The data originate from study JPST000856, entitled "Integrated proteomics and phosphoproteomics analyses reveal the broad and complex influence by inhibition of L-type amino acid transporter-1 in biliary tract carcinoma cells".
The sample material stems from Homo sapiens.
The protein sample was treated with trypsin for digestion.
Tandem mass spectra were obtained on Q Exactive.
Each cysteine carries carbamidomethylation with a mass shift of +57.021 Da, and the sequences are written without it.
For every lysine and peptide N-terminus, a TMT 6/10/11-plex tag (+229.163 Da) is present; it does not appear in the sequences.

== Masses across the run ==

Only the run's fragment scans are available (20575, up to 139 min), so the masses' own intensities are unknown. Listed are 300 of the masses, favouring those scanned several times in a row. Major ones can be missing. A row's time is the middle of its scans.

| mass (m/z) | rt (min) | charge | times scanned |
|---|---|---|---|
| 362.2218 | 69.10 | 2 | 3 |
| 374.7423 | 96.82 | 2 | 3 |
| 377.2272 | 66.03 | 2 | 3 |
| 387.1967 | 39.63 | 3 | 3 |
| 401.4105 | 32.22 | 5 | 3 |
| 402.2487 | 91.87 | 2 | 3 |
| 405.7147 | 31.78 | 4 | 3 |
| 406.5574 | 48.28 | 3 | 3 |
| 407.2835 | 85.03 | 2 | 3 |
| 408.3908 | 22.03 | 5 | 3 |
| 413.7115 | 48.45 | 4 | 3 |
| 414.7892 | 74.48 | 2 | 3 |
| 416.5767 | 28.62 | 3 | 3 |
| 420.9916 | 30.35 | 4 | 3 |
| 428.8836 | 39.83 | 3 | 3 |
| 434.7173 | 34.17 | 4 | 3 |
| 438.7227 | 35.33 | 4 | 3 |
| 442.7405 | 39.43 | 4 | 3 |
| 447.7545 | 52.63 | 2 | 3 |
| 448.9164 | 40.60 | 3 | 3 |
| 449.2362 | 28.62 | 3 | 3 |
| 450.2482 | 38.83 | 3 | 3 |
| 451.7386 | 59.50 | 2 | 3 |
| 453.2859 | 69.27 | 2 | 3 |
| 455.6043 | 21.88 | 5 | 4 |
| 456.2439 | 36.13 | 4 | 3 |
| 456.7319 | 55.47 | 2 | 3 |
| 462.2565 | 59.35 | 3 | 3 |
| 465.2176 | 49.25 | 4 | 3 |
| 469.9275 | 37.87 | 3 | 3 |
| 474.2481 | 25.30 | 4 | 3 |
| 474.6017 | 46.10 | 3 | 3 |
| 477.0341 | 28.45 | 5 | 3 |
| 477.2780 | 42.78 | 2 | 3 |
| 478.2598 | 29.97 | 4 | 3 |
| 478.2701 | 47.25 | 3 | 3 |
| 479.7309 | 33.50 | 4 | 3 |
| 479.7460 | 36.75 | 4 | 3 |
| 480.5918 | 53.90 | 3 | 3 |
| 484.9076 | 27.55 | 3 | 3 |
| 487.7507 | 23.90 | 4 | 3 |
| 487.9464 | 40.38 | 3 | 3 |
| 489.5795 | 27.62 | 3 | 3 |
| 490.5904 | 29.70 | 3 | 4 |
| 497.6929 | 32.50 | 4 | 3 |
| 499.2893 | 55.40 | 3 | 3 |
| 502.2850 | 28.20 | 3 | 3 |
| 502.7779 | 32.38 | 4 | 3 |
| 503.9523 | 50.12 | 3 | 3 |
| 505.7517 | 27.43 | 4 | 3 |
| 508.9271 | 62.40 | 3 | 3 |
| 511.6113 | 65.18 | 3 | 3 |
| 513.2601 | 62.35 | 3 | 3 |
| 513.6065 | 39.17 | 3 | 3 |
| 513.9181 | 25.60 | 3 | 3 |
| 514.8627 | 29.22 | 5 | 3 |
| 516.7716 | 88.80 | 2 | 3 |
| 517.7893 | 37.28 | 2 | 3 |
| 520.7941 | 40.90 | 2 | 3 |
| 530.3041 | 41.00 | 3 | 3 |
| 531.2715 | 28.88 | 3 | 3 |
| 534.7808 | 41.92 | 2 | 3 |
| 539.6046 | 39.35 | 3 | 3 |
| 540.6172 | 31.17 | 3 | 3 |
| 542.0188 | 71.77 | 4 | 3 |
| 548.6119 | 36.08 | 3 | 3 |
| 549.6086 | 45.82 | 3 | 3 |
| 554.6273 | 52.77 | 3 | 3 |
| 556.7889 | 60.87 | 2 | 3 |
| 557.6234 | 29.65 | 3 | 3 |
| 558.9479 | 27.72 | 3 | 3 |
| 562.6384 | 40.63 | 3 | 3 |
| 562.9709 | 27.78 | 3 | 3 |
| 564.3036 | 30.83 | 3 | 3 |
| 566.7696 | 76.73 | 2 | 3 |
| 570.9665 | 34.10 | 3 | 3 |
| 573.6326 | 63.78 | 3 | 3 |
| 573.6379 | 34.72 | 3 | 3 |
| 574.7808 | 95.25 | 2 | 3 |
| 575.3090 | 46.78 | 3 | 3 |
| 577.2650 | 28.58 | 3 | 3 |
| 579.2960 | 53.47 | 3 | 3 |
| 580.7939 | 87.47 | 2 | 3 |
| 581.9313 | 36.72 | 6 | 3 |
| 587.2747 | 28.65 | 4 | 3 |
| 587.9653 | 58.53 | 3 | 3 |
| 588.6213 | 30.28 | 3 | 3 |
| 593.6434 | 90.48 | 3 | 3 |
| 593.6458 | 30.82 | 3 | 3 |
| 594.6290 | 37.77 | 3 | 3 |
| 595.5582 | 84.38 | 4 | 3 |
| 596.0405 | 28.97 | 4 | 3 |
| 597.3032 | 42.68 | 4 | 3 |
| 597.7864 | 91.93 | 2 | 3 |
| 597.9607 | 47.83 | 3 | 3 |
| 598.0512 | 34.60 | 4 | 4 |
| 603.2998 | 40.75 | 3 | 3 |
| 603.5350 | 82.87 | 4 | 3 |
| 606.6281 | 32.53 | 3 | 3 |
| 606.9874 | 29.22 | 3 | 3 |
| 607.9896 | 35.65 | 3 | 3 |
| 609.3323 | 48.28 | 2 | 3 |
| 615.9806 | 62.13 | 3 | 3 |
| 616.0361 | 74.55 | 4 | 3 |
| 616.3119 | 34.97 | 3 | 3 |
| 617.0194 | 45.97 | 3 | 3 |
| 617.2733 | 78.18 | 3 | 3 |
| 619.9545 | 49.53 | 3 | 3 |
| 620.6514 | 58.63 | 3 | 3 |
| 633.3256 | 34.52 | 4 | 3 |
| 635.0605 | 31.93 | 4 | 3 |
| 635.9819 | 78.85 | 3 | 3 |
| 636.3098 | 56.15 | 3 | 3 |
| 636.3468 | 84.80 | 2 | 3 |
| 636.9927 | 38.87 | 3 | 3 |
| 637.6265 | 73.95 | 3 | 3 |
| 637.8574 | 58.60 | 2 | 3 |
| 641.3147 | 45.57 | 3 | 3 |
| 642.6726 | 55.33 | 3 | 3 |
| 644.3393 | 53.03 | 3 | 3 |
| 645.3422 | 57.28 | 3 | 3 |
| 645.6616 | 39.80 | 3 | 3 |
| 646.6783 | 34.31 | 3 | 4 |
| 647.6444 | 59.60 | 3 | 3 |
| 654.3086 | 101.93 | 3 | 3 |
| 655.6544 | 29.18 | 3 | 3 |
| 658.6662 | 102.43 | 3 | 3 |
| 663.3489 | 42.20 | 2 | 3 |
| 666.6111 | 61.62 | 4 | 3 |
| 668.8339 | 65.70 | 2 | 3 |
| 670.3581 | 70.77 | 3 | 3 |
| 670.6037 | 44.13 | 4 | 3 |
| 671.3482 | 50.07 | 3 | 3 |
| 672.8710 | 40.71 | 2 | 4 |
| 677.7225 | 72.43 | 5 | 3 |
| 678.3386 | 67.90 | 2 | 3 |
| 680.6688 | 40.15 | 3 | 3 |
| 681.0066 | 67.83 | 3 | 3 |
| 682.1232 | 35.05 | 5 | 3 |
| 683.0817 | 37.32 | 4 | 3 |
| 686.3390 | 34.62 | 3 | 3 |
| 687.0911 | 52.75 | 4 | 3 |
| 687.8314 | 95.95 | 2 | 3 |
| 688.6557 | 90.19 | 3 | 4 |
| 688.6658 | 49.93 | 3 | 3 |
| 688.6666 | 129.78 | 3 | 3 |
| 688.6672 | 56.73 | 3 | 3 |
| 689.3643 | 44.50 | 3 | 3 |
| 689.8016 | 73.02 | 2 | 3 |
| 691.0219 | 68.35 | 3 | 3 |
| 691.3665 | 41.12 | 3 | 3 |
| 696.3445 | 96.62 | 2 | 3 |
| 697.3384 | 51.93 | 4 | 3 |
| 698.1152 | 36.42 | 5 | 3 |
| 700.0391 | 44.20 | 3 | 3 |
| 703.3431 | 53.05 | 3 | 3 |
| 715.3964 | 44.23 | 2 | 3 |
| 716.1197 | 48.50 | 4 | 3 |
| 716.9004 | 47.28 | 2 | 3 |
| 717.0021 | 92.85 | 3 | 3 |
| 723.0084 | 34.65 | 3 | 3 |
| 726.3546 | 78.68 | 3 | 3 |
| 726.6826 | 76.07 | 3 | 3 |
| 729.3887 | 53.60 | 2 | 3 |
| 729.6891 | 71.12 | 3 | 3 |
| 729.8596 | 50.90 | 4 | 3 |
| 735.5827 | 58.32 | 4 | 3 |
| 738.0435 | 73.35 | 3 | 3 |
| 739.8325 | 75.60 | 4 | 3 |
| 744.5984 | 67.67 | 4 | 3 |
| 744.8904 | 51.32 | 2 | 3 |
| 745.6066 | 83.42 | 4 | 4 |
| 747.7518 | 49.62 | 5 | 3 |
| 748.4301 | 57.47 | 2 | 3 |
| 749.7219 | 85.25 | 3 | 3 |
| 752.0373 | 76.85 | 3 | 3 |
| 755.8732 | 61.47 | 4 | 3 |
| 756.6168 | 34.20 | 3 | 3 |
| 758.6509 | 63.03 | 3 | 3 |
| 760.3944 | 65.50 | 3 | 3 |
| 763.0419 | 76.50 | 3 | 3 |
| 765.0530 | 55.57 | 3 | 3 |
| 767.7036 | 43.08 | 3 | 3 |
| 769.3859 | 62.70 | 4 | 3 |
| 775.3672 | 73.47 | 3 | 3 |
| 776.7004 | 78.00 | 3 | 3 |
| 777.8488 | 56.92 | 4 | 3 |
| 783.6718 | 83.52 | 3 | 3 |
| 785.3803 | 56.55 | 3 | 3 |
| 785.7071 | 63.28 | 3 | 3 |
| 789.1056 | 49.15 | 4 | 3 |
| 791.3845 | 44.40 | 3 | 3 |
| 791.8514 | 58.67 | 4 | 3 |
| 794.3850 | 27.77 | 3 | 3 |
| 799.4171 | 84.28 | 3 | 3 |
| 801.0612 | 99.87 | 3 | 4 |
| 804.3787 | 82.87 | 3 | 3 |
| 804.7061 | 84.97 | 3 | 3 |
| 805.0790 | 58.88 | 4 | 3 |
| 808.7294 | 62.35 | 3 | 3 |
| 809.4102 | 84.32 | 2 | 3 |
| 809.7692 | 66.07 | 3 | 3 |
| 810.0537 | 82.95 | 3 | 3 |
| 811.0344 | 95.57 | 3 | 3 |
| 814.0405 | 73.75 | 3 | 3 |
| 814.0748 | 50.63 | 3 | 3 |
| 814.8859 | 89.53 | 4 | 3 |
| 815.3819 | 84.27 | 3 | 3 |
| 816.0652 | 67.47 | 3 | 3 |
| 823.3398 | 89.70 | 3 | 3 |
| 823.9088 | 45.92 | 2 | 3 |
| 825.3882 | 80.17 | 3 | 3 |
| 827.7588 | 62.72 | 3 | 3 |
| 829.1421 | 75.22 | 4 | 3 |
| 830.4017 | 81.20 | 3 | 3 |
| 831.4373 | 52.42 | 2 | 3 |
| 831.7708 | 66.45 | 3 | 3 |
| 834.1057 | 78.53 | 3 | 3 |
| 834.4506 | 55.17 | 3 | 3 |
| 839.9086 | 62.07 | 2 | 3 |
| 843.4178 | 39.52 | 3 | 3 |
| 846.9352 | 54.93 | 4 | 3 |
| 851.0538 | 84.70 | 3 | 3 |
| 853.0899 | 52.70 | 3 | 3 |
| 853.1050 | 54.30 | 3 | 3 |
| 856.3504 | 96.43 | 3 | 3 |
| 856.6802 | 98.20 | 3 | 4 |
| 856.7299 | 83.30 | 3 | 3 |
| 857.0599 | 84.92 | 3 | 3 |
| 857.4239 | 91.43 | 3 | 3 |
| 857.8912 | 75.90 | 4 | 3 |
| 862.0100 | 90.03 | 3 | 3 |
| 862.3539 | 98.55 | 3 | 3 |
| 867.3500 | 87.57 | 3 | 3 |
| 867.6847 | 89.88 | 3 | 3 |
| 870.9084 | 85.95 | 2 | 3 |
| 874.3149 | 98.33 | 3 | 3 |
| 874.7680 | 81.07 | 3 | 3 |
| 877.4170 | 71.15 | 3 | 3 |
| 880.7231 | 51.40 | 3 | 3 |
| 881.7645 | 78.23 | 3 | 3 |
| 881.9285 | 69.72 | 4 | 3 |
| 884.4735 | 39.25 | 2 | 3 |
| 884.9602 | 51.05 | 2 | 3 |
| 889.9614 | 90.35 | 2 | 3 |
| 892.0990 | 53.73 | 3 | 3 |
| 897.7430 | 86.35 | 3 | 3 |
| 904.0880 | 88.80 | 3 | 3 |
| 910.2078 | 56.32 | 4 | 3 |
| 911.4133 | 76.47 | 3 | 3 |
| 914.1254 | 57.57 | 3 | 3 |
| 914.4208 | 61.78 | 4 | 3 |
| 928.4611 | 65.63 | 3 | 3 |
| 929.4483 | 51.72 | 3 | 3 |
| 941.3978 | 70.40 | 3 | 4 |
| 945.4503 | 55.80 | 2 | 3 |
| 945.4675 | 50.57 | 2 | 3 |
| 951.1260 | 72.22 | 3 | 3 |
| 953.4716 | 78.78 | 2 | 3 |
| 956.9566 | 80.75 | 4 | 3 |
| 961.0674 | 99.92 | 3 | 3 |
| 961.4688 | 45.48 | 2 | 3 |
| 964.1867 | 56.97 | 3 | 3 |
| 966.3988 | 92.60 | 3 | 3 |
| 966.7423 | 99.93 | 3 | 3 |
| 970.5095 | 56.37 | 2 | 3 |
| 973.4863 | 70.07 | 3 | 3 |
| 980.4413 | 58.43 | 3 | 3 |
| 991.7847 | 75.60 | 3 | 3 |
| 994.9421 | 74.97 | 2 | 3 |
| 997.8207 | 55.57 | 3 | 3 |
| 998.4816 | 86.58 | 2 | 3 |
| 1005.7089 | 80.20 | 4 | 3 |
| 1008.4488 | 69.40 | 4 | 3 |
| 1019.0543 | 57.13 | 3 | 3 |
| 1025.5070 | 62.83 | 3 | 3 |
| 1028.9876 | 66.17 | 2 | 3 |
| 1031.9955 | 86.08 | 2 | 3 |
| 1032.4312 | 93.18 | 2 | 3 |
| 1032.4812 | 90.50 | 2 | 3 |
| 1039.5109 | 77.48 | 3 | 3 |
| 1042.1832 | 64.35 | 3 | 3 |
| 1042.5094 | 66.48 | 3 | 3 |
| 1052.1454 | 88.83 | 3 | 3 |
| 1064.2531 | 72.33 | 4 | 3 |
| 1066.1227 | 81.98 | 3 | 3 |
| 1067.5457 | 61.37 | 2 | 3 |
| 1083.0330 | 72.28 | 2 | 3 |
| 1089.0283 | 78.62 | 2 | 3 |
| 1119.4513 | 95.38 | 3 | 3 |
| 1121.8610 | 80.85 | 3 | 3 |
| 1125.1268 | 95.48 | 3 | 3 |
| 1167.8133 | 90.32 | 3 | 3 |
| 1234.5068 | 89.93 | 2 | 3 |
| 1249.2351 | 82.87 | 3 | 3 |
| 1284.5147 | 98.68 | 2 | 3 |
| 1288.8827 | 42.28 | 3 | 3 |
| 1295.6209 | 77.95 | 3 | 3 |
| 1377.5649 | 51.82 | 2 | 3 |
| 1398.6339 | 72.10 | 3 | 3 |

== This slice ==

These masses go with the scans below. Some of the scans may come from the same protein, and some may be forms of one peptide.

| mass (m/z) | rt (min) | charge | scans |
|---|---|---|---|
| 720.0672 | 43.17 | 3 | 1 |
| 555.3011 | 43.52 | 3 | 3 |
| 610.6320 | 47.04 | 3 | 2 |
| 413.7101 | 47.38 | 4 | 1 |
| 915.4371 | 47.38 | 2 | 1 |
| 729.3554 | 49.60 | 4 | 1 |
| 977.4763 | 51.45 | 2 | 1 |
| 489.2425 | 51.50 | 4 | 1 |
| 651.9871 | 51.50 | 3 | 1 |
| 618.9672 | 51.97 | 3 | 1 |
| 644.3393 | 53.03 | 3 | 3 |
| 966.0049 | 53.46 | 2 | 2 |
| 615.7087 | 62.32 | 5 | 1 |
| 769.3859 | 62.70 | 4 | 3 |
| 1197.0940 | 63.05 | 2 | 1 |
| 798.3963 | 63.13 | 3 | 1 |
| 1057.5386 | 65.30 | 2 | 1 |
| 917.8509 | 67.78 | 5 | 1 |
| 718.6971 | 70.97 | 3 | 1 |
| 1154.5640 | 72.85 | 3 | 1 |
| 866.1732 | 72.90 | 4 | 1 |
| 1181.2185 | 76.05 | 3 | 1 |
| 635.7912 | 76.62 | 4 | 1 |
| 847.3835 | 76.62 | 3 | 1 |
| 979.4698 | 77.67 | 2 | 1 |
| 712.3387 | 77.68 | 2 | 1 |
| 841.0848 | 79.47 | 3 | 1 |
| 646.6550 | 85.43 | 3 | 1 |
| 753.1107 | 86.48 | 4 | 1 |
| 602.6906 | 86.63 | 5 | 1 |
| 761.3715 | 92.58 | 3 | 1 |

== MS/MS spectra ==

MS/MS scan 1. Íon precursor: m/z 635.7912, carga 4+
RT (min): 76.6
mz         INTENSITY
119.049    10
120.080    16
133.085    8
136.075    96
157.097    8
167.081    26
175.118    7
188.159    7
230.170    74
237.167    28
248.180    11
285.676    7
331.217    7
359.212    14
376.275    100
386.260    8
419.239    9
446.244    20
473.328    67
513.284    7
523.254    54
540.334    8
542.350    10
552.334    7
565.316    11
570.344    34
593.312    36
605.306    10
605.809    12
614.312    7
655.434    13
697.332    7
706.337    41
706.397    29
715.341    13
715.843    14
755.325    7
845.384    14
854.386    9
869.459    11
Marked peaks:
ion	m/z
imm F	120.080
imm Y	136.075
tag ion	230.170
y2++	237.167
a1	331.217
b1	359.212
y1	376.275
b2	446.244
y2	473.328
b6++	513.284
y3-H3PO4	542.350
a3	565.316
b3	593.312
b8-H2O++	605.306
b8-H2O++ isotope	605.809
b8++	614.312
y4-H3PO4	655.434
b10-H3PO4++	706.337
b4	706.397
b10++	755.325
b12-H3PO4++	845.384
b5	869.459
Peptide call: ESFLYRSDS[+79.9663]DYDLS[+79.9663]PK - about even; or ESFLYRS[+79.9663]DSDYDLS[+79.9663]PK - about even
These differ only in where the modification sits.

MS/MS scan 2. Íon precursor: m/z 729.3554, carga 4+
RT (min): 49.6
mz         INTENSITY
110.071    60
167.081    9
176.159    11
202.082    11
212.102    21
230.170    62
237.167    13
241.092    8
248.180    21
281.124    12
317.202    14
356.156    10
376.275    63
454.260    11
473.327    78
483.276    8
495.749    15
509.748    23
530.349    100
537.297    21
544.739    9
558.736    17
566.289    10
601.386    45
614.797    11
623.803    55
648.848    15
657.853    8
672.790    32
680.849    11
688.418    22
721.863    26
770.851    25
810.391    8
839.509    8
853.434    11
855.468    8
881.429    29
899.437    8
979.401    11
Marked peaks:
ion	m/z
imm H	110.071
int NS	202.082
int PN	212.102
tag ion	230.170
y2++	237.167
b1	317.202
int PNSG	356.156
y1	376.275
b2	454.260
y2	473.327
b8-H3PO4++	509.748
y3	530.349
b3-H3PO4	537.297
b8++	558.736
b9-H3PO4++	566.289
y4	601.386
b10-H3PO4++	623.803
b10++	672.790
y5	688.418
b12-H2O++	770.851
b6-H3PO4	810.391
b7-H3PO4	881.429
b7	979.401
Peptide call: SHT[+79.9663]SEGAHLDITPNSGAAGNSAGPK - more likely than not; or SHTS[+79.9663]EGAHLDITPNSGAAGNSAGPK - less likely
These differ only in where the modification sits.

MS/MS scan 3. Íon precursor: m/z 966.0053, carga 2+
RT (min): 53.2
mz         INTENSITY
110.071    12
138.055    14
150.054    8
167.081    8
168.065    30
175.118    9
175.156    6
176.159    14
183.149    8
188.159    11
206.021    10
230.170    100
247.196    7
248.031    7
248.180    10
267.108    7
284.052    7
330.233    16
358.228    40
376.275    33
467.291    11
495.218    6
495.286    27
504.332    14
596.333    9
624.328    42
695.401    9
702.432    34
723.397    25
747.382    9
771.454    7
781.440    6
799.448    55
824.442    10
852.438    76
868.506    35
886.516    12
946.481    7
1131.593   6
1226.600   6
Marked peaks:
ion	m/z
imm H	110.071
tag ion	230.170
int HE	267.108
a1	330.233
b1	358.228
y1	376.275
a2	467.291
int HEVE	495.218
b2	495.286
y2	504.332
a3	596.333
b3	624.328
a4	695.401
y4	702.432
b4	723.397
y5-H3PO4	771.454
a5	824.442
b5	852.438
y6-H3PO4	868.506
b8-H3PO4	1131.593
Peptide call: QHEVEIPS[+79.9663]PTQK - almost certain

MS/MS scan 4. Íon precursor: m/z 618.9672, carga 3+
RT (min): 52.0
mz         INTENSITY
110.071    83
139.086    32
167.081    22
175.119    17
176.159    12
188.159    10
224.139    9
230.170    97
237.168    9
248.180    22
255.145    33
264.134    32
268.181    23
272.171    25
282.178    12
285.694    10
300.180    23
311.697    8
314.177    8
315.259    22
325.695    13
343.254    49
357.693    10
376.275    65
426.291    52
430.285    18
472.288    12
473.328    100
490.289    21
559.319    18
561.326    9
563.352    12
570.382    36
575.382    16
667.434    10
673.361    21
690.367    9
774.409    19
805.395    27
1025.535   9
Marked peaks:
ion	m/z
imm H	110.071
y1	175.119
tag ion	230.170
y2-NH3	255.145
y2	272.171
b3++	314.177
a1	315.259
b1	343.254
b4++	357.693
b2-CH4SO	426.291
y4	472.288
b2	490.289
y5	559.319
b3-CH4SO	563.352
y6	673.361
y7	774.409
Peptide call: LM[+15.9949]HSSS[+79.9663]LTNSSIPR - about even; or LM[+15.9949]HSS[+79.9663]SLTNSSIPR - about even; or LM[+15.9949]HS[+79.9663]SSLTNSSIPR - less likely
These differ only in where the modification sits.

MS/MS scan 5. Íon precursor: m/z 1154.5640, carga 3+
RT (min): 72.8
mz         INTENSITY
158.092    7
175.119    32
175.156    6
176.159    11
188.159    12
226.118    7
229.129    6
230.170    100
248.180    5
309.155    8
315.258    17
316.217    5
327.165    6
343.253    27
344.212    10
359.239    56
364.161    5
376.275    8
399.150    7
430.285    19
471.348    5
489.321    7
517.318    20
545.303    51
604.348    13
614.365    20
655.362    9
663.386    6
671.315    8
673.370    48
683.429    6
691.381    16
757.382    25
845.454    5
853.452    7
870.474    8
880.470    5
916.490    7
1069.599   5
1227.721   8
Marked peaks:
ion	m/z
y1-NH3	158.092
y1	175.119
int PGA	226.118
y2-NH3	229.129
tag ion	230.170
a1	315.258
int PGAT	327.165
b1	343.253
y3	359.239
int PDAD	399.150
b2	430.285
int KL	471.348
a3	489.321
b3	517.318
y5	545.303
b4	604.348
y9++	614.365
a5	663.386
b5-H2O	673.370
int DKLP	683.429
b5	691.381
y7	757.382
b7	845.454
y13++	853.452
b8	916.490
y9	1227.721
Peptide call: LSSSSPGATVS[+79.9663]PSSSDAEYDKLPDADLAR - less likely; or LSSSSPGAT[+79.9663]VSPSSSDAEYDKLPDADLAR - less likely; or LSSSSPGATVSPS[+79.9663]SSDAEYDKLPDADLAR - less likely; or LSSSSPGATVSPSSS[+79.9663]DAEYDKLPDADLAR - less likely
These differ only in where the modification sits.

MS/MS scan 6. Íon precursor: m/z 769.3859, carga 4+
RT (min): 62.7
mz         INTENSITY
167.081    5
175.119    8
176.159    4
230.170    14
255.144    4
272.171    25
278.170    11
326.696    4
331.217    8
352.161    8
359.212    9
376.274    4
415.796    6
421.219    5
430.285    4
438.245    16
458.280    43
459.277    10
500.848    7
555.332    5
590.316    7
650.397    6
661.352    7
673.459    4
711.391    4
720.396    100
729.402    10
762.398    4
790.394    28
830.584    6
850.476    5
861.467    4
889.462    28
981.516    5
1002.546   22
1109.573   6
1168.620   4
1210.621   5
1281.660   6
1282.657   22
Marked peaks:
ion	m/z
tag ion	230.170
a1	331.217
b1	359.212
y1	376.274
y3++	415.796
a2	430.285
b2	458.280
y5++	500.848
b3	555.332
y9-NH3++	729.402
y3	830.584
Peptide call: EVPPPPAEES[+79.9663]EEEDDDGLPKK - highly likely

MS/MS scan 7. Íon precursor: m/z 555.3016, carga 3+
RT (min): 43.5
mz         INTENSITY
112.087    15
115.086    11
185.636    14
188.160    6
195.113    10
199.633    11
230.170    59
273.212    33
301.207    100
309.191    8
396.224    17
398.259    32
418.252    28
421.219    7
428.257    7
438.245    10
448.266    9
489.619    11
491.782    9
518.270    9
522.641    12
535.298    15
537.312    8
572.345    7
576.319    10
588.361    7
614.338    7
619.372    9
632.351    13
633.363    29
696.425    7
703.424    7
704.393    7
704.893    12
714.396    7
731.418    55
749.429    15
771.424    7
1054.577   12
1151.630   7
Marked peaks:
ion	m/z
imm R-NH3	112.087
int PP	195.113
tag ion	230.170
a1	273.212
b1	301.207
b2	398.259
b6++	418.252
int PPSR	438.245
int RPPP	448.266
p-H3PO4+++	522.641
int PPPSR	535.298
y5-H3PO4	537.312
int PPPSRP	632.351
b10-NH3++	633.363
y7-H3PO4	731.418
Peptide call: APPPSRPPPRPS[+79.9663]V - highly likely; or APPPS[+79.9663]RPPPRPSV - less likely
These differ only in where the modification sits.

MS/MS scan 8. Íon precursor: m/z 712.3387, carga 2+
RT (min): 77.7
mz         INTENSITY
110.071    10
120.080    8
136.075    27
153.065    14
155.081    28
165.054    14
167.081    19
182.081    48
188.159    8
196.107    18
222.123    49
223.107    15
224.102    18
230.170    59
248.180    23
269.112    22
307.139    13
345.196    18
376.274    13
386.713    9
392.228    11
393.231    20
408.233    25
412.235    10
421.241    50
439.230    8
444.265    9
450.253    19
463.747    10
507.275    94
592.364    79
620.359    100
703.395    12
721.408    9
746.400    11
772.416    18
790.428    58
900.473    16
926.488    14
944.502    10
Marked peaks: none made
Peptide call: no confident match

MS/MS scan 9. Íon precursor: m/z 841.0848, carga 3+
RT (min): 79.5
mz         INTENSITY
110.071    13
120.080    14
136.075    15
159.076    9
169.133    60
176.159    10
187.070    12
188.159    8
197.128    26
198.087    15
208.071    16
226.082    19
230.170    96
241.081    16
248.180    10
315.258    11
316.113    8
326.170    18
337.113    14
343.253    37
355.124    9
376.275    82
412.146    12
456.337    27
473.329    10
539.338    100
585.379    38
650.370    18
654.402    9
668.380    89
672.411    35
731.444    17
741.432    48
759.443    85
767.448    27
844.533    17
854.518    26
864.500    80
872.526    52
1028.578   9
Marked peaks:
ion	m/z
imm Y	136.075
int EG-CO	159.076
int PV-CO	169.133
int EG	187.070
int PV	197.128
tag ion	230.170
a1	315.258
int EGE	316.113
int EPV	326.170
b1	343.253
y1	376.275
b2	456.337
y2	539.338
b3	585.379
y3-H2O	650.370
b4-H2O	654.402
y3	668.380
b4	672.411
a5	731.444
b5-H2O	741.432
b5	759.443
y4	767.448
a6	844.533
b6-H2O	854.518
y5	864.500
b6	872.526
b8-H3PO4	1028.578
Peptide call: LLESSLSS[+79.9663]SEGEEPVEYK - about even; or LLESSLS[+79.9663]SSEGEEPVEYK - less likely; or LLESSLSSS[+79.9663]EGEEPVEYK - less likely
These differ only in where the modification sits.

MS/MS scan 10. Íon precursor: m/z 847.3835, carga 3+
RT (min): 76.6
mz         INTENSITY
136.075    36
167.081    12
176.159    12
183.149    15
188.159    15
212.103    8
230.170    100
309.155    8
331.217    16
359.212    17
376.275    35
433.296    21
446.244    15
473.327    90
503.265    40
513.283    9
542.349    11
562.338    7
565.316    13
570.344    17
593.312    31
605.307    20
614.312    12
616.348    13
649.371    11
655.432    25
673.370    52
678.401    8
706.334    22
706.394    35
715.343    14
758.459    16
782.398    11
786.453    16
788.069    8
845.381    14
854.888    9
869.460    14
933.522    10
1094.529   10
Marked peaks:
ion	m/z
imm Y	136.075
tag ion	230.170
a1	331.217
b1	359.212
y1	376.275
b2	446.244
y2	473.327
b6++	513.283
y3-H3PO4	542.349
a3	565.316
b3	593.312
b8-H3PO4++	605.307
y4-H3PO4	655.432
a4	678.401
b10-H3PO4++	706.334
b4	706.394
b12-H3PO4++	845.381
b5	869.460
y6-H3PO4	933.522
Peptide call: ESFLYRS[+79.9663]DSDYDLS[+79.9663]PK - about even; or ESFLYRSDS[+79.9663]DYDLS[+79.9663]PK - about even
These differ only in where the modification sits.

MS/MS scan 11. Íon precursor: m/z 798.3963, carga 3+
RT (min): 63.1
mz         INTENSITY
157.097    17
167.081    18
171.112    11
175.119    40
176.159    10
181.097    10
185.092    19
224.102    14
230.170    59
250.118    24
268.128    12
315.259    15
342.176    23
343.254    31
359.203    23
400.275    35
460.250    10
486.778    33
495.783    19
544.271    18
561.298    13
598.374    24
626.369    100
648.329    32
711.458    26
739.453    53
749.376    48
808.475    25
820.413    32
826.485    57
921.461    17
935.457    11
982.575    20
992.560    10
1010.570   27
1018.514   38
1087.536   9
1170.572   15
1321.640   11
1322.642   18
Marked peaks:
ion	m/z
int SP-CO	157.097
int SP-H2O	167.081
y1	175.119
int SP	185.092
tag ion	230.170
a1	315.259
y3-NH3	342.176
b1	343.254
y3	359.203
b2	400.275
y4	460.250
y5-NH3	544.271
y5	561.298
a4	598.374
b4	626.369
y6	648.329
a5	711.458
b5	739.453
y7	749.376
b6-H2O	808.475
y8	820.413
b6	826.485
y9	921.461
a8	982.575
b8-H2O	992.560
b8	1010.570
y10	1018.514
y11-H3PO4	1087.536
Peptide call: LGPELSPSPTS[+79.9663]PTATSTTPSR - highly likely

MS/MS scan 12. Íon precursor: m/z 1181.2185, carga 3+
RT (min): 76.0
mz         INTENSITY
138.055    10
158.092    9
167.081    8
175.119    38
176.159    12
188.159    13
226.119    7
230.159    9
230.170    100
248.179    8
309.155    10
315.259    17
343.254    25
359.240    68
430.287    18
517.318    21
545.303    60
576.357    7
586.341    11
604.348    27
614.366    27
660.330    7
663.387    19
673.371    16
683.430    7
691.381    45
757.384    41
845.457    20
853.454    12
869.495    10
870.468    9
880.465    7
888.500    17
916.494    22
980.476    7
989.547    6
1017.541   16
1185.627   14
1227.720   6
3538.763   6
Marked peaks:
ion	m/z
y1-NH3	158.092
y1	175.119
int PGA	226.119
tag ion	230.170
a1	315.259
b1	343.254
y3	359.240
b2	430.287
b3	517.318
y5	545.303
a4	576.357
b4-H2O	586.341
b4	604.348
y9++	614.366
y6	660.330
a5	663.387
b5-H2O	673.371
int DKLP	683.430
b5	691.381
y7	757.384
b7	845.457
y13++	853.454
y8	870.468
a8	888.500
b8	916.494
a9	989.547
b9	1017.541
b11-H3PO4	1185.627
y9	1227.720
Peptide call: LSSSSPGATVS[+79.9663]PS[+79.9663]SSDAEYDKLPDADLAR - less likely; or LSSSSPGATVS[+79.9663]PSS[+79.9663]SDAEYDKLPDADLAR - less likely; or LSSSSPGATVS[+79.9663]PSSS[+79.9663]DAEYDKLPDADLAR - less likely
These differ only in where the modification sits.

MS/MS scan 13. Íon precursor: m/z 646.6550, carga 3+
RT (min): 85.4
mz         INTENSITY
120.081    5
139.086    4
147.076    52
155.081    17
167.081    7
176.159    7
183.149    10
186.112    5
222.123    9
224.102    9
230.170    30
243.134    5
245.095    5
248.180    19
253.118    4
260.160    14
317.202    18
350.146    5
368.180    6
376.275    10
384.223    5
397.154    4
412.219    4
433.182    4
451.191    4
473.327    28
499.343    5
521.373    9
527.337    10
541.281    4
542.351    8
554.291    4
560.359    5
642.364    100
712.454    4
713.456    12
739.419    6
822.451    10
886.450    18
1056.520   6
Marked peaks:
ion	m/z
y1	147.076
int PG	155.081
tag ion	230.170
y2-NH3	243.134
int PM[+15.9949]	245.095
y2	260.160
b1	317.202
int PGSGL	412.219
a3	499.343
b3	527.337
b4	642.364
b5	739.419
b6-CH4SO	822.451
b6	886.450
b8-H3PO4	1056.520
Peptide call: SPLDPM[+15.9949]TS[+79.9663]PGSGLILQ - more likely than not; or SPLDPM[+15.9949]T[+79.9663]SPGSGLILQ - less likely; or SPLDPM[+15.9949]TSPGS[+79.9663]GLILQ - less likely
These differ only in where the modification sits.

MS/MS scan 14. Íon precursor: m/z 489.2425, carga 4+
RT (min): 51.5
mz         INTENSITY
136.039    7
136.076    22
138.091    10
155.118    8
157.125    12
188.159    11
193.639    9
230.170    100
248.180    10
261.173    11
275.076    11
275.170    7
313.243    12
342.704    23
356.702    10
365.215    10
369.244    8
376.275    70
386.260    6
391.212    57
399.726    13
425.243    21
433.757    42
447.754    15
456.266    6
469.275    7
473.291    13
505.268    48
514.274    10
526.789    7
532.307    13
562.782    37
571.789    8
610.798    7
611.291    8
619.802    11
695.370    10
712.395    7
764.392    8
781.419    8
Marked peaks:
ion	m/z
imm Y	136.076
b1++	193.639
tag ion	230.170
b2++	275.170
b3++	356.702
y1	376.275
b4-H3PO4++	391.212
b5-H3PO4++	447.754
y2-NH3	473.291
b6-H3PO4++	505.268
b2-NH3	532.307
b7-H3PO4++	562.782
b8-H3PO4++	619.802
b3-NH3	695.370
b3	712.395
b4-H3PO4	781.419
Peptide call: RYYS[+79.9663]IDDNQNK - almost certain

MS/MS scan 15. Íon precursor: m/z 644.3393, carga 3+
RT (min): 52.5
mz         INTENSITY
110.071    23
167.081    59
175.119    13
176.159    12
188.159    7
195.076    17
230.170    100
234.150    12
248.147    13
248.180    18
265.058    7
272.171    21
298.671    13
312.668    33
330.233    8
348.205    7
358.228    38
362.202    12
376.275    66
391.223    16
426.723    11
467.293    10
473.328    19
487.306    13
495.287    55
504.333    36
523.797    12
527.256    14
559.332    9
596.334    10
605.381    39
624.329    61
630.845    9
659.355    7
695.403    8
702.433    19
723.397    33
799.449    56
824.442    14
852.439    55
The same neutral mass as scan 3, in a different charge state. The peaks in common include scan 3's b1, b2, b3, b4, b5, y1, y2 and y4.
Marked peaks:
ion	m/z
imm H	110.071
tag ion	230.170
b2++	248.147
int PS[+79.9663]	265.058
b3++	312.668
a1	330.233
b1	358.228
b4++	362.202
y1	376.275
b5++	426.723
a2	467.293
y2-NH3	487.306
b2	495.287
y2	504.333
a3	596.334
y3	605.381
b3	624.329
a4	695.403
y4	702.433
b4	723.397
a5	824.442
b5	852.439
Peptide call: QHEVEIPS[+79.9663]PTQK - almost certain

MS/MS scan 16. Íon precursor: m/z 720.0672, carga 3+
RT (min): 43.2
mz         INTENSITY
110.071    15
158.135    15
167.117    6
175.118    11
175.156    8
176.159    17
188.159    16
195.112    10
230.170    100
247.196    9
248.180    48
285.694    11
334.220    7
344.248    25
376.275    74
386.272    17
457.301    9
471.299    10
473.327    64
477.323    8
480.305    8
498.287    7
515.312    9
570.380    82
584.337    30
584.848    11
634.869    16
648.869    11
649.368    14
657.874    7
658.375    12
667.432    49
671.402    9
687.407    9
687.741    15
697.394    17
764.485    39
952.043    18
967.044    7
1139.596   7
Marked peaks:
ion	m/z
int PP-CO	167.117
int PP	195.112
tag ion	230.170
y3++	285.694
y4++	334.220
y1	376.275
b1	386.272
b4-H3PO4++	471.299
y2	473.327
b2-NH3	498.287
b2	515.312
y3	570.380
b3-H3PO4	584.337
b7-H3PO4++	648.869
b7-H3PO4++ isotope	649.368
y4	667.432
p-H3PO4+++	687.407
p-H3PO4+++ isotope	687.741
b8-H3PO4++	697.394
y5	764.485
Peptide call: RES[+79.9663]KPEEPPPPK - almost certain

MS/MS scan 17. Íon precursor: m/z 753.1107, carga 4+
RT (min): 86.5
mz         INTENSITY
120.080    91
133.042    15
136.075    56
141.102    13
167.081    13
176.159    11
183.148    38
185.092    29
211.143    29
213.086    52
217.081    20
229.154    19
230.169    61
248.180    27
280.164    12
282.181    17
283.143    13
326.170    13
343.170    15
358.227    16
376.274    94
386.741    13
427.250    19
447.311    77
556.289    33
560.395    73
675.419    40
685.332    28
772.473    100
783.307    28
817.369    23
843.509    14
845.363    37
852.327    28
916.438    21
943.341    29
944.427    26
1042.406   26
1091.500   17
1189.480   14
Marked peaks:
ion	m/z
imm F	120.080
imm C(cam)	133.042
imm Y	136.075
int SP-H2O	167.081
int PL-CO	183.148
int SP	185.092
int PL	211.143
int PD	213.086
int TD	217.081
tag ion	230.169
int PLA	282.181
int PDL	326.170
b2	358.227
y1	376.274
y5++	386.741
b3-H3PO4	427.250
y2	447.311
b4-H3PO4	556.289
y3	560.395
y4	675.419
b5-H3PO4	685.332
y5	772.473
b5	783.307
y6	843.509
b6-H3PO4	845.363
b6	943.341
b7-H3PO4	944.427
b7	1042.406
b8-H3PO4	1091.500
b8	1189.480
Peptide call: AGS[+79.9663]EECVFYTDETASPLAPDLAK - almost certain

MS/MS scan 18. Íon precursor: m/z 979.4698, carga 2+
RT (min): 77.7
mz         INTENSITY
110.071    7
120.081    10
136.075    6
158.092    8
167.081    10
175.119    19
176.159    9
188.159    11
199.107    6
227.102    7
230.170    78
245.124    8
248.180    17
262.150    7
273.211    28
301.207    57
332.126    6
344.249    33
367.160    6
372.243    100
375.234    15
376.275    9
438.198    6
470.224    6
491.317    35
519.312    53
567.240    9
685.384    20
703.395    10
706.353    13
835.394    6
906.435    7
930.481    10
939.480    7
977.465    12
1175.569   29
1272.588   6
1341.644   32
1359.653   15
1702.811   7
Marked peaks:
ion	m/z
imm F	120.081
y1-NH3	158.092
y1	175.119
int PT	199.107
tag ion	230.170
y2-NH3	245.124
y2	262.150
a1	273.211
b1	301.207
int AEM	332.126
a2	344.249
b2	372.243
y3	375.234
int PTAAE	470.224
a3	491.317
b3	519.312
b5-H3PO4	685.384
y6	706.353
y7	835.394
y8	906.435
p-H3PO4++	930.481
y9	977.465
y11	1175.569
y13-H3PO4	1341.644
Peptide call: AAFPS[+79.9663]PTAAEMAEISR - highly likely; or AAFPSPT[+79.9663]AAEMAEISR - less likely
These differ only in where the modification sits.

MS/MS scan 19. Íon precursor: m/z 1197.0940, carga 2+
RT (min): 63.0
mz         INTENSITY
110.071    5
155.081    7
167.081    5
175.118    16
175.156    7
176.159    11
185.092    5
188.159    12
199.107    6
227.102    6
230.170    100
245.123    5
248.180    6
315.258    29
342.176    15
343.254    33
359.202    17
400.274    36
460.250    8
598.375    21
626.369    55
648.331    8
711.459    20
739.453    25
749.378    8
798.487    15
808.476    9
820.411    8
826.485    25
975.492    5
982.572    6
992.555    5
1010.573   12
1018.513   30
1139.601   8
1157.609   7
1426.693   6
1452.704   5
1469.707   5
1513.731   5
The same neutral mass as scan 11, at another charge and at about the same time. Shared peaks include that scan's b8, y1, y3, y4, y6, y7, y8 and y10.
Marked peaks:
ion	m/z
int GP	155.081
int SP-H2O	167.081
y1	175.118
int SP	185.092
int PT	199.107
int PE	227.102
tag ion	230.170
y2-NH3	245.123
a1	315.258
y3-NH3	342.176
b1	343.254
y3	359.202
b2	400.274
y4	460.250
a4	598.375
b4	626.369
y6	648.331
a5	711.459
b5	739.453
y7	749.378
a6	798.487
b6-H2O	808.476
y8	820.411
b6	826.485
a8	982.572
b8-H2O	992.555
b8	1010.573
y10	1018.513
y15-H3PO4	1469.707
Peptide call: LGPELSPSPTS[+79.9663]PTATSTTPSR - more likely than not; or LGPELSPSPT[+79.9663]SPTATSTTPSR - less likely
These differ only in where the modification sits.

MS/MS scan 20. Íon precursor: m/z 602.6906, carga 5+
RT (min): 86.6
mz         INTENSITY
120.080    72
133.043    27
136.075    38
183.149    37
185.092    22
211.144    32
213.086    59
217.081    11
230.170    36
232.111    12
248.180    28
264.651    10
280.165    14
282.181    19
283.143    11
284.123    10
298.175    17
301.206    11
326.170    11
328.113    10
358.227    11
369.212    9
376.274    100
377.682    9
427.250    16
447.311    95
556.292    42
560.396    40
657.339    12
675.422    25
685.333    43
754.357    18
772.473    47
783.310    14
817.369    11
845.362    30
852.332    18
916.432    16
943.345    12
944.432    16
The same neutral mass as scan 17, in a different charge state and at about the same time. Recurring here: that scan's b2, b5, b6, y1, y2, y3, y4 and y5.
Marked peaks:
ion	m/z
imm F	120.080
imm C(cam)	133.043
imm Y	136.075
int PL-CO	183.149
int SP	185.092
int PL	211.144
int PD	213.086
int TD	217.081
tag ion	230.170
int SPL-H2O	280.165
int PLA	282.181
int APD	284.123
int SPL	298.175
b1	301.206
int PDL	326.170
b2	358.227
int ASPL	369.212
y1	376.274
b3-H3PO4	427.250
y2	447.311
b4-H3PO4	556.292
y3	560.396
y4	675.422
b5-H3PO4	685.333
y5	772.473
b5	783.310
b6-H3PO4	845.362
b6	943.345
b7-H3PO4	944.432
Peptide call: AGS[+79.9663]EECVFYTDETASPLAPDLAK - almost certain

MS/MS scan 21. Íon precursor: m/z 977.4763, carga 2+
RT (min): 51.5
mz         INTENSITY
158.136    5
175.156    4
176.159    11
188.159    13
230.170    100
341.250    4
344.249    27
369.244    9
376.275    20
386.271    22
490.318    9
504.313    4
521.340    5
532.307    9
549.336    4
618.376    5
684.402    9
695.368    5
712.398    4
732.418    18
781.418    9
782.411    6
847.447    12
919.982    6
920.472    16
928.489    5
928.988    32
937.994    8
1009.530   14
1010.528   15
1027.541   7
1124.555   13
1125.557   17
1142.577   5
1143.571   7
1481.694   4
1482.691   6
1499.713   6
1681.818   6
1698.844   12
Marked peaks:
ion	m/z
tag ion	230.170
y1	376.275
b1	386.271
y2	490.318
a2	521.340
b2-NH3	532.307
b2	549.336
y3	618.376
a3	684.402
b3-NH3	695.368
b3	712.398
y4	732.418
b4-H3PO4	781.418
y5	847.447
p-H3PO4++	928.489
b6-H3PO4	1009.530
b6-H3PO4 isotope	1010.528
b7-H3PO4	1124.555
b7-H3PO4 isotope	1125.557
Peptide call: RYYS[+79.9663]IDDNQNK - almost certain

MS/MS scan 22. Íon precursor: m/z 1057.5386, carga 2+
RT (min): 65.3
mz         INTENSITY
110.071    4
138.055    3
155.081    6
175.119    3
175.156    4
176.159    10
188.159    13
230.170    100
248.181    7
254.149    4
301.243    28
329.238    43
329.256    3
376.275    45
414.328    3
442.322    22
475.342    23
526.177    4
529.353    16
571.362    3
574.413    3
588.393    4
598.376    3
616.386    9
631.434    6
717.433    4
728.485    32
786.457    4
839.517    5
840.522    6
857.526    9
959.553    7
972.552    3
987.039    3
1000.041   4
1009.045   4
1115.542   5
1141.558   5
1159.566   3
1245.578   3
Marked peaks:
ion	m/z
int PG	155.081
tag ion	230.170
int PGV	254.149
a1	301.243
b1	329.238
y1	376.275
a2	414.328
b2	442.322
y2	475.342
b3	529.353
y3	574.413
a4	588.393
b4-H2O	598.376
b4	616.386
y4	631.434
b5	717.433
y5	728.485
b6-H3PO4	786.457
y6-H2O	839.517
y6	857.526
y7	972.552
b9-H3PO4	1159.566
Peptide call: VLSSTS[+79.9663]EEDEPGVVK - highly likely

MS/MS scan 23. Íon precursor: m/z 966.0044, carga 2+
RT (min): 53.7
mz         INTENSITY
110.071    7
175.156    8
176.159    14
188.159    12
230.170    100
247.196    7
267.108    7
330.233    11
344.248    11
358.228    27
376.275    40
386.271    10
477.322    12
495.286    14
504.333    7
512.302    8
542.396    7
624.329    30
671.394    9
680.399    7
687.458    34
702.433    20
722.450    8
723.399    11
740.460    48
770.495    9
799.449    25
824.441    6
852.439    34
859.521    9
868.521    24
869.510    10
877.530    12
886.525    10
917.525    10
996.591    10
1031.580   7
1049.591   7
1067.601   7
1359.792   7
Same precursor as scan 3. Recurring here: that scan's b1, b2, b3, b4, b5, y1, y2 and y4.
Marked peaks:
ion	m/z
imm H	110.071
tag ion	230.170
a1	330.233
b1	358.228
y1	376.275
b2	495.286
y2	504.333
b3	624.329
y4	702.433
b4	723.399
a5	824.441
b5	852.439
Peptide call: QHEVEIPS[+79.9663]PTQK - almost certain

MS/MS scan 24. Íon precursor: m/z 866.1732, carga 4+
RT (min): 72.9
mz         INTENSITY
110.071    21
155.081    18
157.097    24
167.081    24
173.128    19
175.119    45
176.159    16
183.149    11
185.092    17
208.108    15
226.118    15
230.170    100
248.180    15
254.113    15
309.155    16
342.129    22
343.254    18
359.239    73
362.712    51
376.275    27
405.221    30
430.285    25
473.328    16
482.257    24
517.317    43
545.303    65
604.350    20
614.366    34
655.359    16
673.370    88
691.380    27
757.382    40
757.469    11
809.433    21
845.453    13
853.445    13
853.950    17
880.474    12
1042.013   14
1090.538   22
Marked peaks:
ion	m/z
int PG	155.081
int SP-CO	157.097
int SP-H2O	167.081
y1	175.119
int SP	185.092
int PGA	226.118
tag ion	230.170
b1	343.254
y3	359.239
b2	430.285
b3	517.317
y5	545.303
b4	604.350
y9++	614.366
b5-H2O	673.370
b5	691.380
y7	757.382
b7	845.453
y13++	853.445
y13++ isotope	853.950
Peptide call: LSSSSPGATVS[+79.9663]PSSSDAEYDKLPDADLAR - about even; or LSSSSPGAT[+79.9663]VSPSSSDAEYDKLPDADLAR - less likely; or LSSSSPGATVSPS[+79.9663]SSDAEYDKLPDADLAR - less likely; or LSSSSPGATVSPSS[+79.9663]SDAEYDKLPDADLAR - less likely
These differ only in where the modification sits.

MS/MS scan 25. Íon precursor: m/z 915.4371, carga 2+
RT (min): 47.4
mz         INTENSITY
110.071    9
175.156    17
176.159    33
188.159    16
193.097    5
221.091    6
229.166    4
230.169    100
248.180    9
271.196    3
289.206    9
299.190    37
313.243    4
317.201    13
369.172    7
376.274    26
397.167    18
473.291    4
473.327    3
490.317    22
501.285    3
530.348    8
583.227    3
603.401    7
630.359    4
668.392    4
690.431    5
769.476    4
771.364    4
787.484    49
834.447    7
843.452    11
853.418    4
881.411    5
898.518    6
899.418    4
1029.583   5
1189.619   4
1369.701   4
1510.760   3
Marked peaks:
ion	m/z
tag ion	230.169
a1	369.172
y1	376.274
b1	397.167
y2-NH3	473.291
y2	490.317
y3	603.401
y4	690.431
y5-H2O	769.476
y5	787.484
y6-NH3	898.518
y7	1029.583
y8	1189.619
y10-CH4SO	1369.701
Peptide call: S[+79.9663]PM[+15.9949]CNQPSINK - almost certain

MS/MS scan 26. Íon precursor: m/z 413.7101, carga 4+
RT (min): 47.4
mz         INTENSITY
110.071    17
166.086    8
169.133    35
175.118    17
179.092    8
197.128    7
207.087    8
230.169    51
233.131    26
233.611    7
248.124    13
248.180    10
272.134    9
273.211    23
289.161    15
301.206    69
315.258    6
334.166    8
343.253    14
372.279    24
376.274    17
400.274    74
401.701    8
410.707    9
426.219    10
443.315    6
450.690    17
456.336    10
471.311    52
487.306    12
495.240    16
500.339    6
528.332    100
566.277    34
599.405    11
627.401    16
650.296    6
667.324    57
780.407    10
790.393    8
Marked peaks:
ion	m/z
imm H	110.071
y1	175.118
tag ion	230.169
y4-H3PO4++	248.124
y2-NH3	272.134
a1	273.211
y2	289.161
b1	301.206
y6-H3PO4++	334.166
a2	372.279
b2	400.274
y3	426.219
a3	443.315
b3	471.311
y4-H3PO4	495.240
a4	500.339
b4	528.332
y5-H3PO4	566.277
a5	599.405
b5	627.401
y6-H3PO4	667.324
y7-H3PO4	780.407
Peptide call: AVAGVM[+15.9949]ITAS[+79.9663]HNR - almost certain

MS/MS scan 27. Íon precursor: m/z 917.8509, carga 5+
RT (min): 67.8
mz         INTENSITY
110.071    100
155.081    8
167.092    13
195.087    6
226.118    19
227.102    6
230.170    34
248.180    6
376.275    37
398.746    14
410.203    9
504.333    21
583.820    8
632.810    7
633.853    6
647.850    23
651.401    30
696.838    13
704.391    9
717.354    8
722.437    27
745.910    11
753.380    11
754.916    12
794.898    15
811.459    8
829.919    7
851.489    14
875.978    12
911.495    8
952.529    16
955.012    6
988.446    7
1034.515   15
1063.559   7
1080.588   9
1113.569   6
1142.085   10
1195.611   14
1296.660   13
Marked peaks:
ion	m/z
imm H	110.071
int GP	155.081
int GH-CO	167.092
int GH	195.087
int PQ	226.118
int PE	227.102
tag ion	230.170
y1	376.275
b5-H3PO4++	398.746
int PSPQ	410.203
y2	504.333
b9-H3PO4++	583.820
b9++	632.810
b10-H3PO4++	647.850
y3	651.401
b10++	696.838
b11-H3PO4++	704.391
y4	722.437
b11++	753.380
b12-H3PO4++	754.916
b12-H2O++	794.898
b13-H3PO4++	811.459
y12++	829.919
b14-H3PO4++	875.978
b15-H3PO4++	911.495
y6	952.529
b16-H3PO4++	955.012
y17++	1034.515
y7-NH3	1063.559
y7	1080.588
b19-H3PO4++	1113.569
b20-H3PO4++	1142.085
y8	1195.611
y9	1296.660
Peptide call: VERLS[+79.9663]SGPEQITLEASSTEGHPGAPSPQHTDQTEAFQK - highly likely; or VERLSS[+79.9663]GPEQITLEASSTEGHPGAPSPQHTDQTEAFQK - less likely
These differ only in where the modification sits.

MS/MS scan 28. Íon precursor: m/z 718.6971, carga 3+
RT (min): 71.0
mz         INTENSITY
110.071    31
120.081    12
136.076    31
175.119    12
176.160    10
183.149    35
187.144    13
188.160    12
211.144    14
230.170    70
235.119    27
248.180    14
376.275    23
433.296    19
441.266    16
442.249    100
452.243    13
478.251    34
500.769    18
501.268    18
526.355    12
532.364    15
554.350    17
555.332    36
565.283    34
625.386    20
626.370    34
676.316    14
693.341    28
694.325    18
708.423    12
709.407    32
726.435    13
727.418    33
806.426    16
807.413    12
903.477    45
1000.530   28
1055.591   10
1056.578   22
Marked peaks: none made
Peptide call: none found

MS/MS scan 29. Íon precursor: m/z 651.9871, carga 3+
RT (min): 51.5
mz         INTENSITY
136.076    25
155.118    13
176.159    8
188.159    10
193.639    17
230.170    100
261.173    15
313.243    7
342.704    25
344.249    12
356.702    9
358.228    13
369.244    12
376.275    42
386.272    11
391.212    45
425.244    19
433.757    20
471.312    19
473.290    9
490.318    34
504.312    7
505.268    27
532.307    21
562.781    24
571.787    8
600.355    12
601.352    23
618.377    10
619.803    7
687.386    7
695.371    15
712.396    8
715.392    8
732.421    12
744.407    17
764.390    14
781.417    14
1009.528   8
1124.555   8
Same neutral mass as scan 14, at another charge and at about the same time. Shared peaks include scan 14's b1++, b3, b3++ and y1.
Marked peaks:
ion	m/z
imm Y	136.076
b1++	193.639
tag ion	230.170
b3++	356.702
y1	376.275
b1	386.272
b4-H3PO4++	391.212
y2-NH3	473.290
y2	490.318
b6-H3PO4++	505.268
b2-NH3	532.307
b7-H3PO4++	562.781
y3-NH3	601.352
y3	618.377
b8-H3PO4++	619.803
b3-NH3	695.371
b3	712.396
y4-NH3	715.392
y4	732.421
b4-H3PO4	781.417
b6-H3PO4	1009.528
b7-H3PO4	1124.555
Peptide call: RYYS[+79.9663]IDDNQNK - almost certain

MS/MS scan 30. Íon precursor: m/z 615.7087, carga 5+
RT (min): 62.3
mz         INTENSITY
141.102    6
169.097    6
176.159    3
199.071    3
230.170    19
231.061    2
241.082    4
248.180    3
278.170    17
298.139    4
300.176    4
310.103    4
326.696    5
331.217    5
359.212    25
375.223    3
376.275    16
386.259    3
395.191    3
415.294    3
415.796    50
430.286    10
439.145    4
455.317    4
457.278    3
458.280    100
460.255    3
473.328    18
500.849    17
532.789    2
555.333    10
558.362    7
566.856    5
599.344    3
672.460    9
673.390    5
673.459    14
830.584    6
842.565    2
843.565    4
Same neutral mass as scan 6, at another charge and at about the same time. The peaks in common include that scan's b1, b2, b3, y1, y3, y3++ and y5++.
Marked peaks:
ion	m/z
int PA-CO	141.102
int PA	169.097
tag ion	230.170
int DD	231.061
int PAE	298.139
a1	331.217
b1	359.212
y1	376.275
int PPAE	395.191
y3++	415.796
a2	430.286
int PK	455.317
b2	458.280
int PPPPA	460.255
y5++	500.849
b3	555.333
y6++	558.362
y8++	673.390
y3	830.584
Peptide call: EVPPPPAEES[+79.9663]EEEDDDGLPKK - highly likely

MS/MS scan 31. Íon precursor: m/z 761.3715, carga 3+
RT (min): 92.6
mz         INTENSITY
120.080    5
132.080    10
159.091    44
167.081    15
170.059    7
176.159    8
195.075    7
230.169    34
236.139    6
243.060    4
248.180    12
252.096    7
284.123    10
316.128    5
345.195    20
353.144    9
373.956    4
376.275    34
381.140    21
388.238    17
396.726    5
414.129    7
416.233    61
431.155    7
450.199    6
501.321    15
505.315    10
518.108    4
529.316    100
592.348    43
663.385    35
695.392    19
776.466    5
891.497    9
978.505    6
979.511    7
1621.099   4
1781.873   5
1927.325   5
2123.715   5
Marked peaks:
ion	m/z
imm W	159.091
tag ion	230.169
int PGE	284.123
int EW	316.128
b1	345.195
y1	376.275
a2	388.238
b2	416.233
int WED	431.155
a3	501.321
y2	505.315
b3	529.316
y3	592.348
y4	663.385
b5-H3PO4	695.392
y5	776.466
y6	891.497
b8-H3PO4	978.505
b8-H3PO4 isotope	979.511
Peptide call: DALPS[+79.9663]PGEWEDLASEK - almost certain

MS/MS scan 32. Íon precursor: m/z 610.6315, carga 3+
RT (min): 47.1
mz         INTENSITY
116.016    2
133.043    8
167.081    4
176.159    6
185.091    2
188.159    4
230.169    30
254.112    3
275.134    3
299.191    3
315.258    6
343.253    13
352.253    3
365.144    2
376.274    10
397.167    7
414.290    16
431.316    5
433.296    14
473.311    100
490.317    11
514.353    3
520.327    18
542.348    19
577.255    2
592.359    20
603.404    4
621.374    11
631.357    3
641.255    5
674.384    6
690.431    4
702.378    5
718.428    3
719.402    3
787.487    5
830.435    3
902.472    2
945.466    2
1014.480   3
The same neutral mass as scan 25, in a different charge state and at about the same time. Shared peaks include that scan's b1, y1, y2, y3, y4 and y5.
Marked peaks:
ion	m/z
imm C(cam)	133.043
tag ion	230.169
y1	376.274
b1	397.167
y2	490.317
b3-CH4SO	577.255
y3	603.404
b3	641.255
y4	690.431
y5	787.487
Peptide call: S[+79.9663]PM[+15.9949]CNQPSINK - highly likely

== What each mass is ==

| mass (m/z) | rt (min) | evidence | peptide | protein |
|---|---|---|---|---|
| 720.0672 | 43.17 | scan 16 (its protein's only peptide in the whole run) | RES[+79.9663]KPEEPPPPK | MEN1 (rests on one peptide) |
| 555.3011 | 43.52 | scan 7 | APPPSRPPPRPS[+79.9663]V (site uncertain) | ANTXR1 |
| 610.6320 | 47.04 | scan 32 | S[+79.9663]PM[+15.9949]CNQPSINK | PDE4D |
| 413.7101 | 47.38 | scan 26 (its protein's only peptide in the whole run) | AVAGVM[+15.9949]ITAS[+79.9663]HNR | PGM2L1 (rests on one peptide) |
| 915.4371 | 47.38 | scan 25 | S[+79.9663]PM[+15.9949]CNQPSINK | PDE4D |
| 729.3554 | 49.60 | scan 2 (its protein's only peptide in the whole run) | SHT[+79.9663]SEGAHLDITPNSGAAGNSAGPK (site uncertain) | NDRG1 (rests on one peptide) |
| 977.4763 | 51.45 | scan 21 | RYYS[+79.9663]IDDNQNK | NCOA7 (or a close relative) |
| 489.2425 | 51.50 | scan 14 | RYYS[+79.9663]IDDNQNK | NCOA7 (or a close relative) |
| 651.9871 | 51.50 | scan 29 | RYYS[+79.9663]IDDNQNK | NCOA7 (or a close relative) |
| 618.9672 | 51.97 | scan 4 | LM[+15.9949]HSSS[+79.9663]LTNSSIPR (site uncertain) | PDE4D |
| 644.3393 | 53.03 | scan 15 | QHEVEIPS[+79.9663]PTQK | PDE4D |
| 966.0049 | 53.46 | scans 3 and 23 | QHEVEIPS[+79.9663]PTQK | PDE4D |
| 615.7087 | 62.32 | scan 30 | EVPPPPAEES[+79.9663]EEEDDDGLPKK | ANTXR1 |
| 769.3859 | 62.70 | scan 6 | EVPPPPAEES[+79.9663]EEEDDDGLPKK | ANTXR1 |
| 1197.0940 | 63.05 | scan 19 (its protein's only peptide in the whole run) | LGPELSPSPTS[+79.9663]PTATSTTPSR (site uncertain) | ZFP36 (rests on one peptide) |
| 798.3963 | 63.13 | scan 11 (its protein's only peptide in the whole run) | LGPELSPSPTS[+79.9663]PTATSTTPSR | ZFP36 (rests on one peptide) |
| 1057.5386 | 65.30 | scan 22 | VLSSTS[+79.9663]EEDEPGVVK | NCOA7 (or a close relative) |
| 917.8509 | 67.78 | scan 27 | VERLS[+79.9663]SGPEQITLEASSTEGHPGAPSPQHTDQTEAFQK (site uncertain) | PDXDC1 |
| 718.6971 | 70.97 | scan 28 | no label | - |
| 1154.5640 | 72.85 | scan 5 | LSSSSPGATVS[+79.9663]PSSSDAEYDKLPDADLAR (site uncertain) | NCOA7 (or a close relative) |
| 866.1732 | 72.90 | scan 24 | LSSSSPGATVS[+79.9663]PSSSDAEYDKLPDADLAR (only a guess) | NCOA7 (or a close relative), if the peptide is right |
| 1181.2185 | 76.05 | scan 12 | LSSSSPGATVS[+79.9663]PS[+79.9663]SSDAEYDKLPDADLAR (site uncertain) | NCOA7 (or a close relative) |
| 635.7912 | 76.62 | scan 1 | ESFLYRSDS[+79.9663]DYDLS[+79.9663]PK (site uncertain) | PDE4D (or a close relative) |
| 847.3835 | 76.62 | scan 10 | ESFLYRS[+79.9663]DSDYDLS[+79.9663]PK (site uncertain) | PDE4D (or a close relative) |
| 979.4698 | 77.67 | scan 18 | AAFPS[+79.9663]PTAAEMAEISR (site uncertain) | MFF |
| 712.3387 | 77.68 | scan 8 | no label | - |
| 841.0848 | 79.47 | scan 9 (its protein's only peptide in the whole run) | LLESSLSS[+79.9663]SEGEEPVEYK (site uncertain) | ITGA5 (rests on one peptide) |
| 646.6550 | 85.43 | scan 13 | SPLDPM[+15.9949]TS[+79.9663]PGSGLILQ (site uncertain) | PDE4D |
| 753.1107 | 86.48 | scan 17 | AGS[+79.9663]EECVFYTDETASPLAPDLAK | MTSS2 |
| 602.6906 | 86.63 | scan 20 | AGS[+79.9663]EECVFYTDETASPLAPDLAK | MTSS2 |
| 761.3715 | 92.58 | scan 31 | DALPS[+79.9663]PGEWEDLASEK | NCOA7 |

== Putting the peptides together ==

- Scans 1, 3, 4, 10, 13, 15, 23, 25 and 32: 5 peptides of 3',5'-cyclic-AMP phosphodiesterase 4D (PDE4D, Q08499). These scans cover residues 164-179, 189-204, 255-265, 341-352 and 370-383 of its 809 residues. 1 of the peptides could also come from a close relative.
- Scans 5, 12, 14, 21, 22, 29 and 31: 4 peptides of Isoform 2 of Nuclear receptor coactivator 7 (NCOA7, Q8NI08-2). These scans cover residues 86-96, 169-197, 206-220 and 291-306 of its 931 residues. 3 of the peptides could also come from a close relative. Scan 24 may belong here too.
- Scans 6, 7 and 30: 2 peptides of Anthrax toxin receptor 1 (ANTXR1, Q9H6X2). These scans cover residues 353-373 and 552-564 of its 564 residues.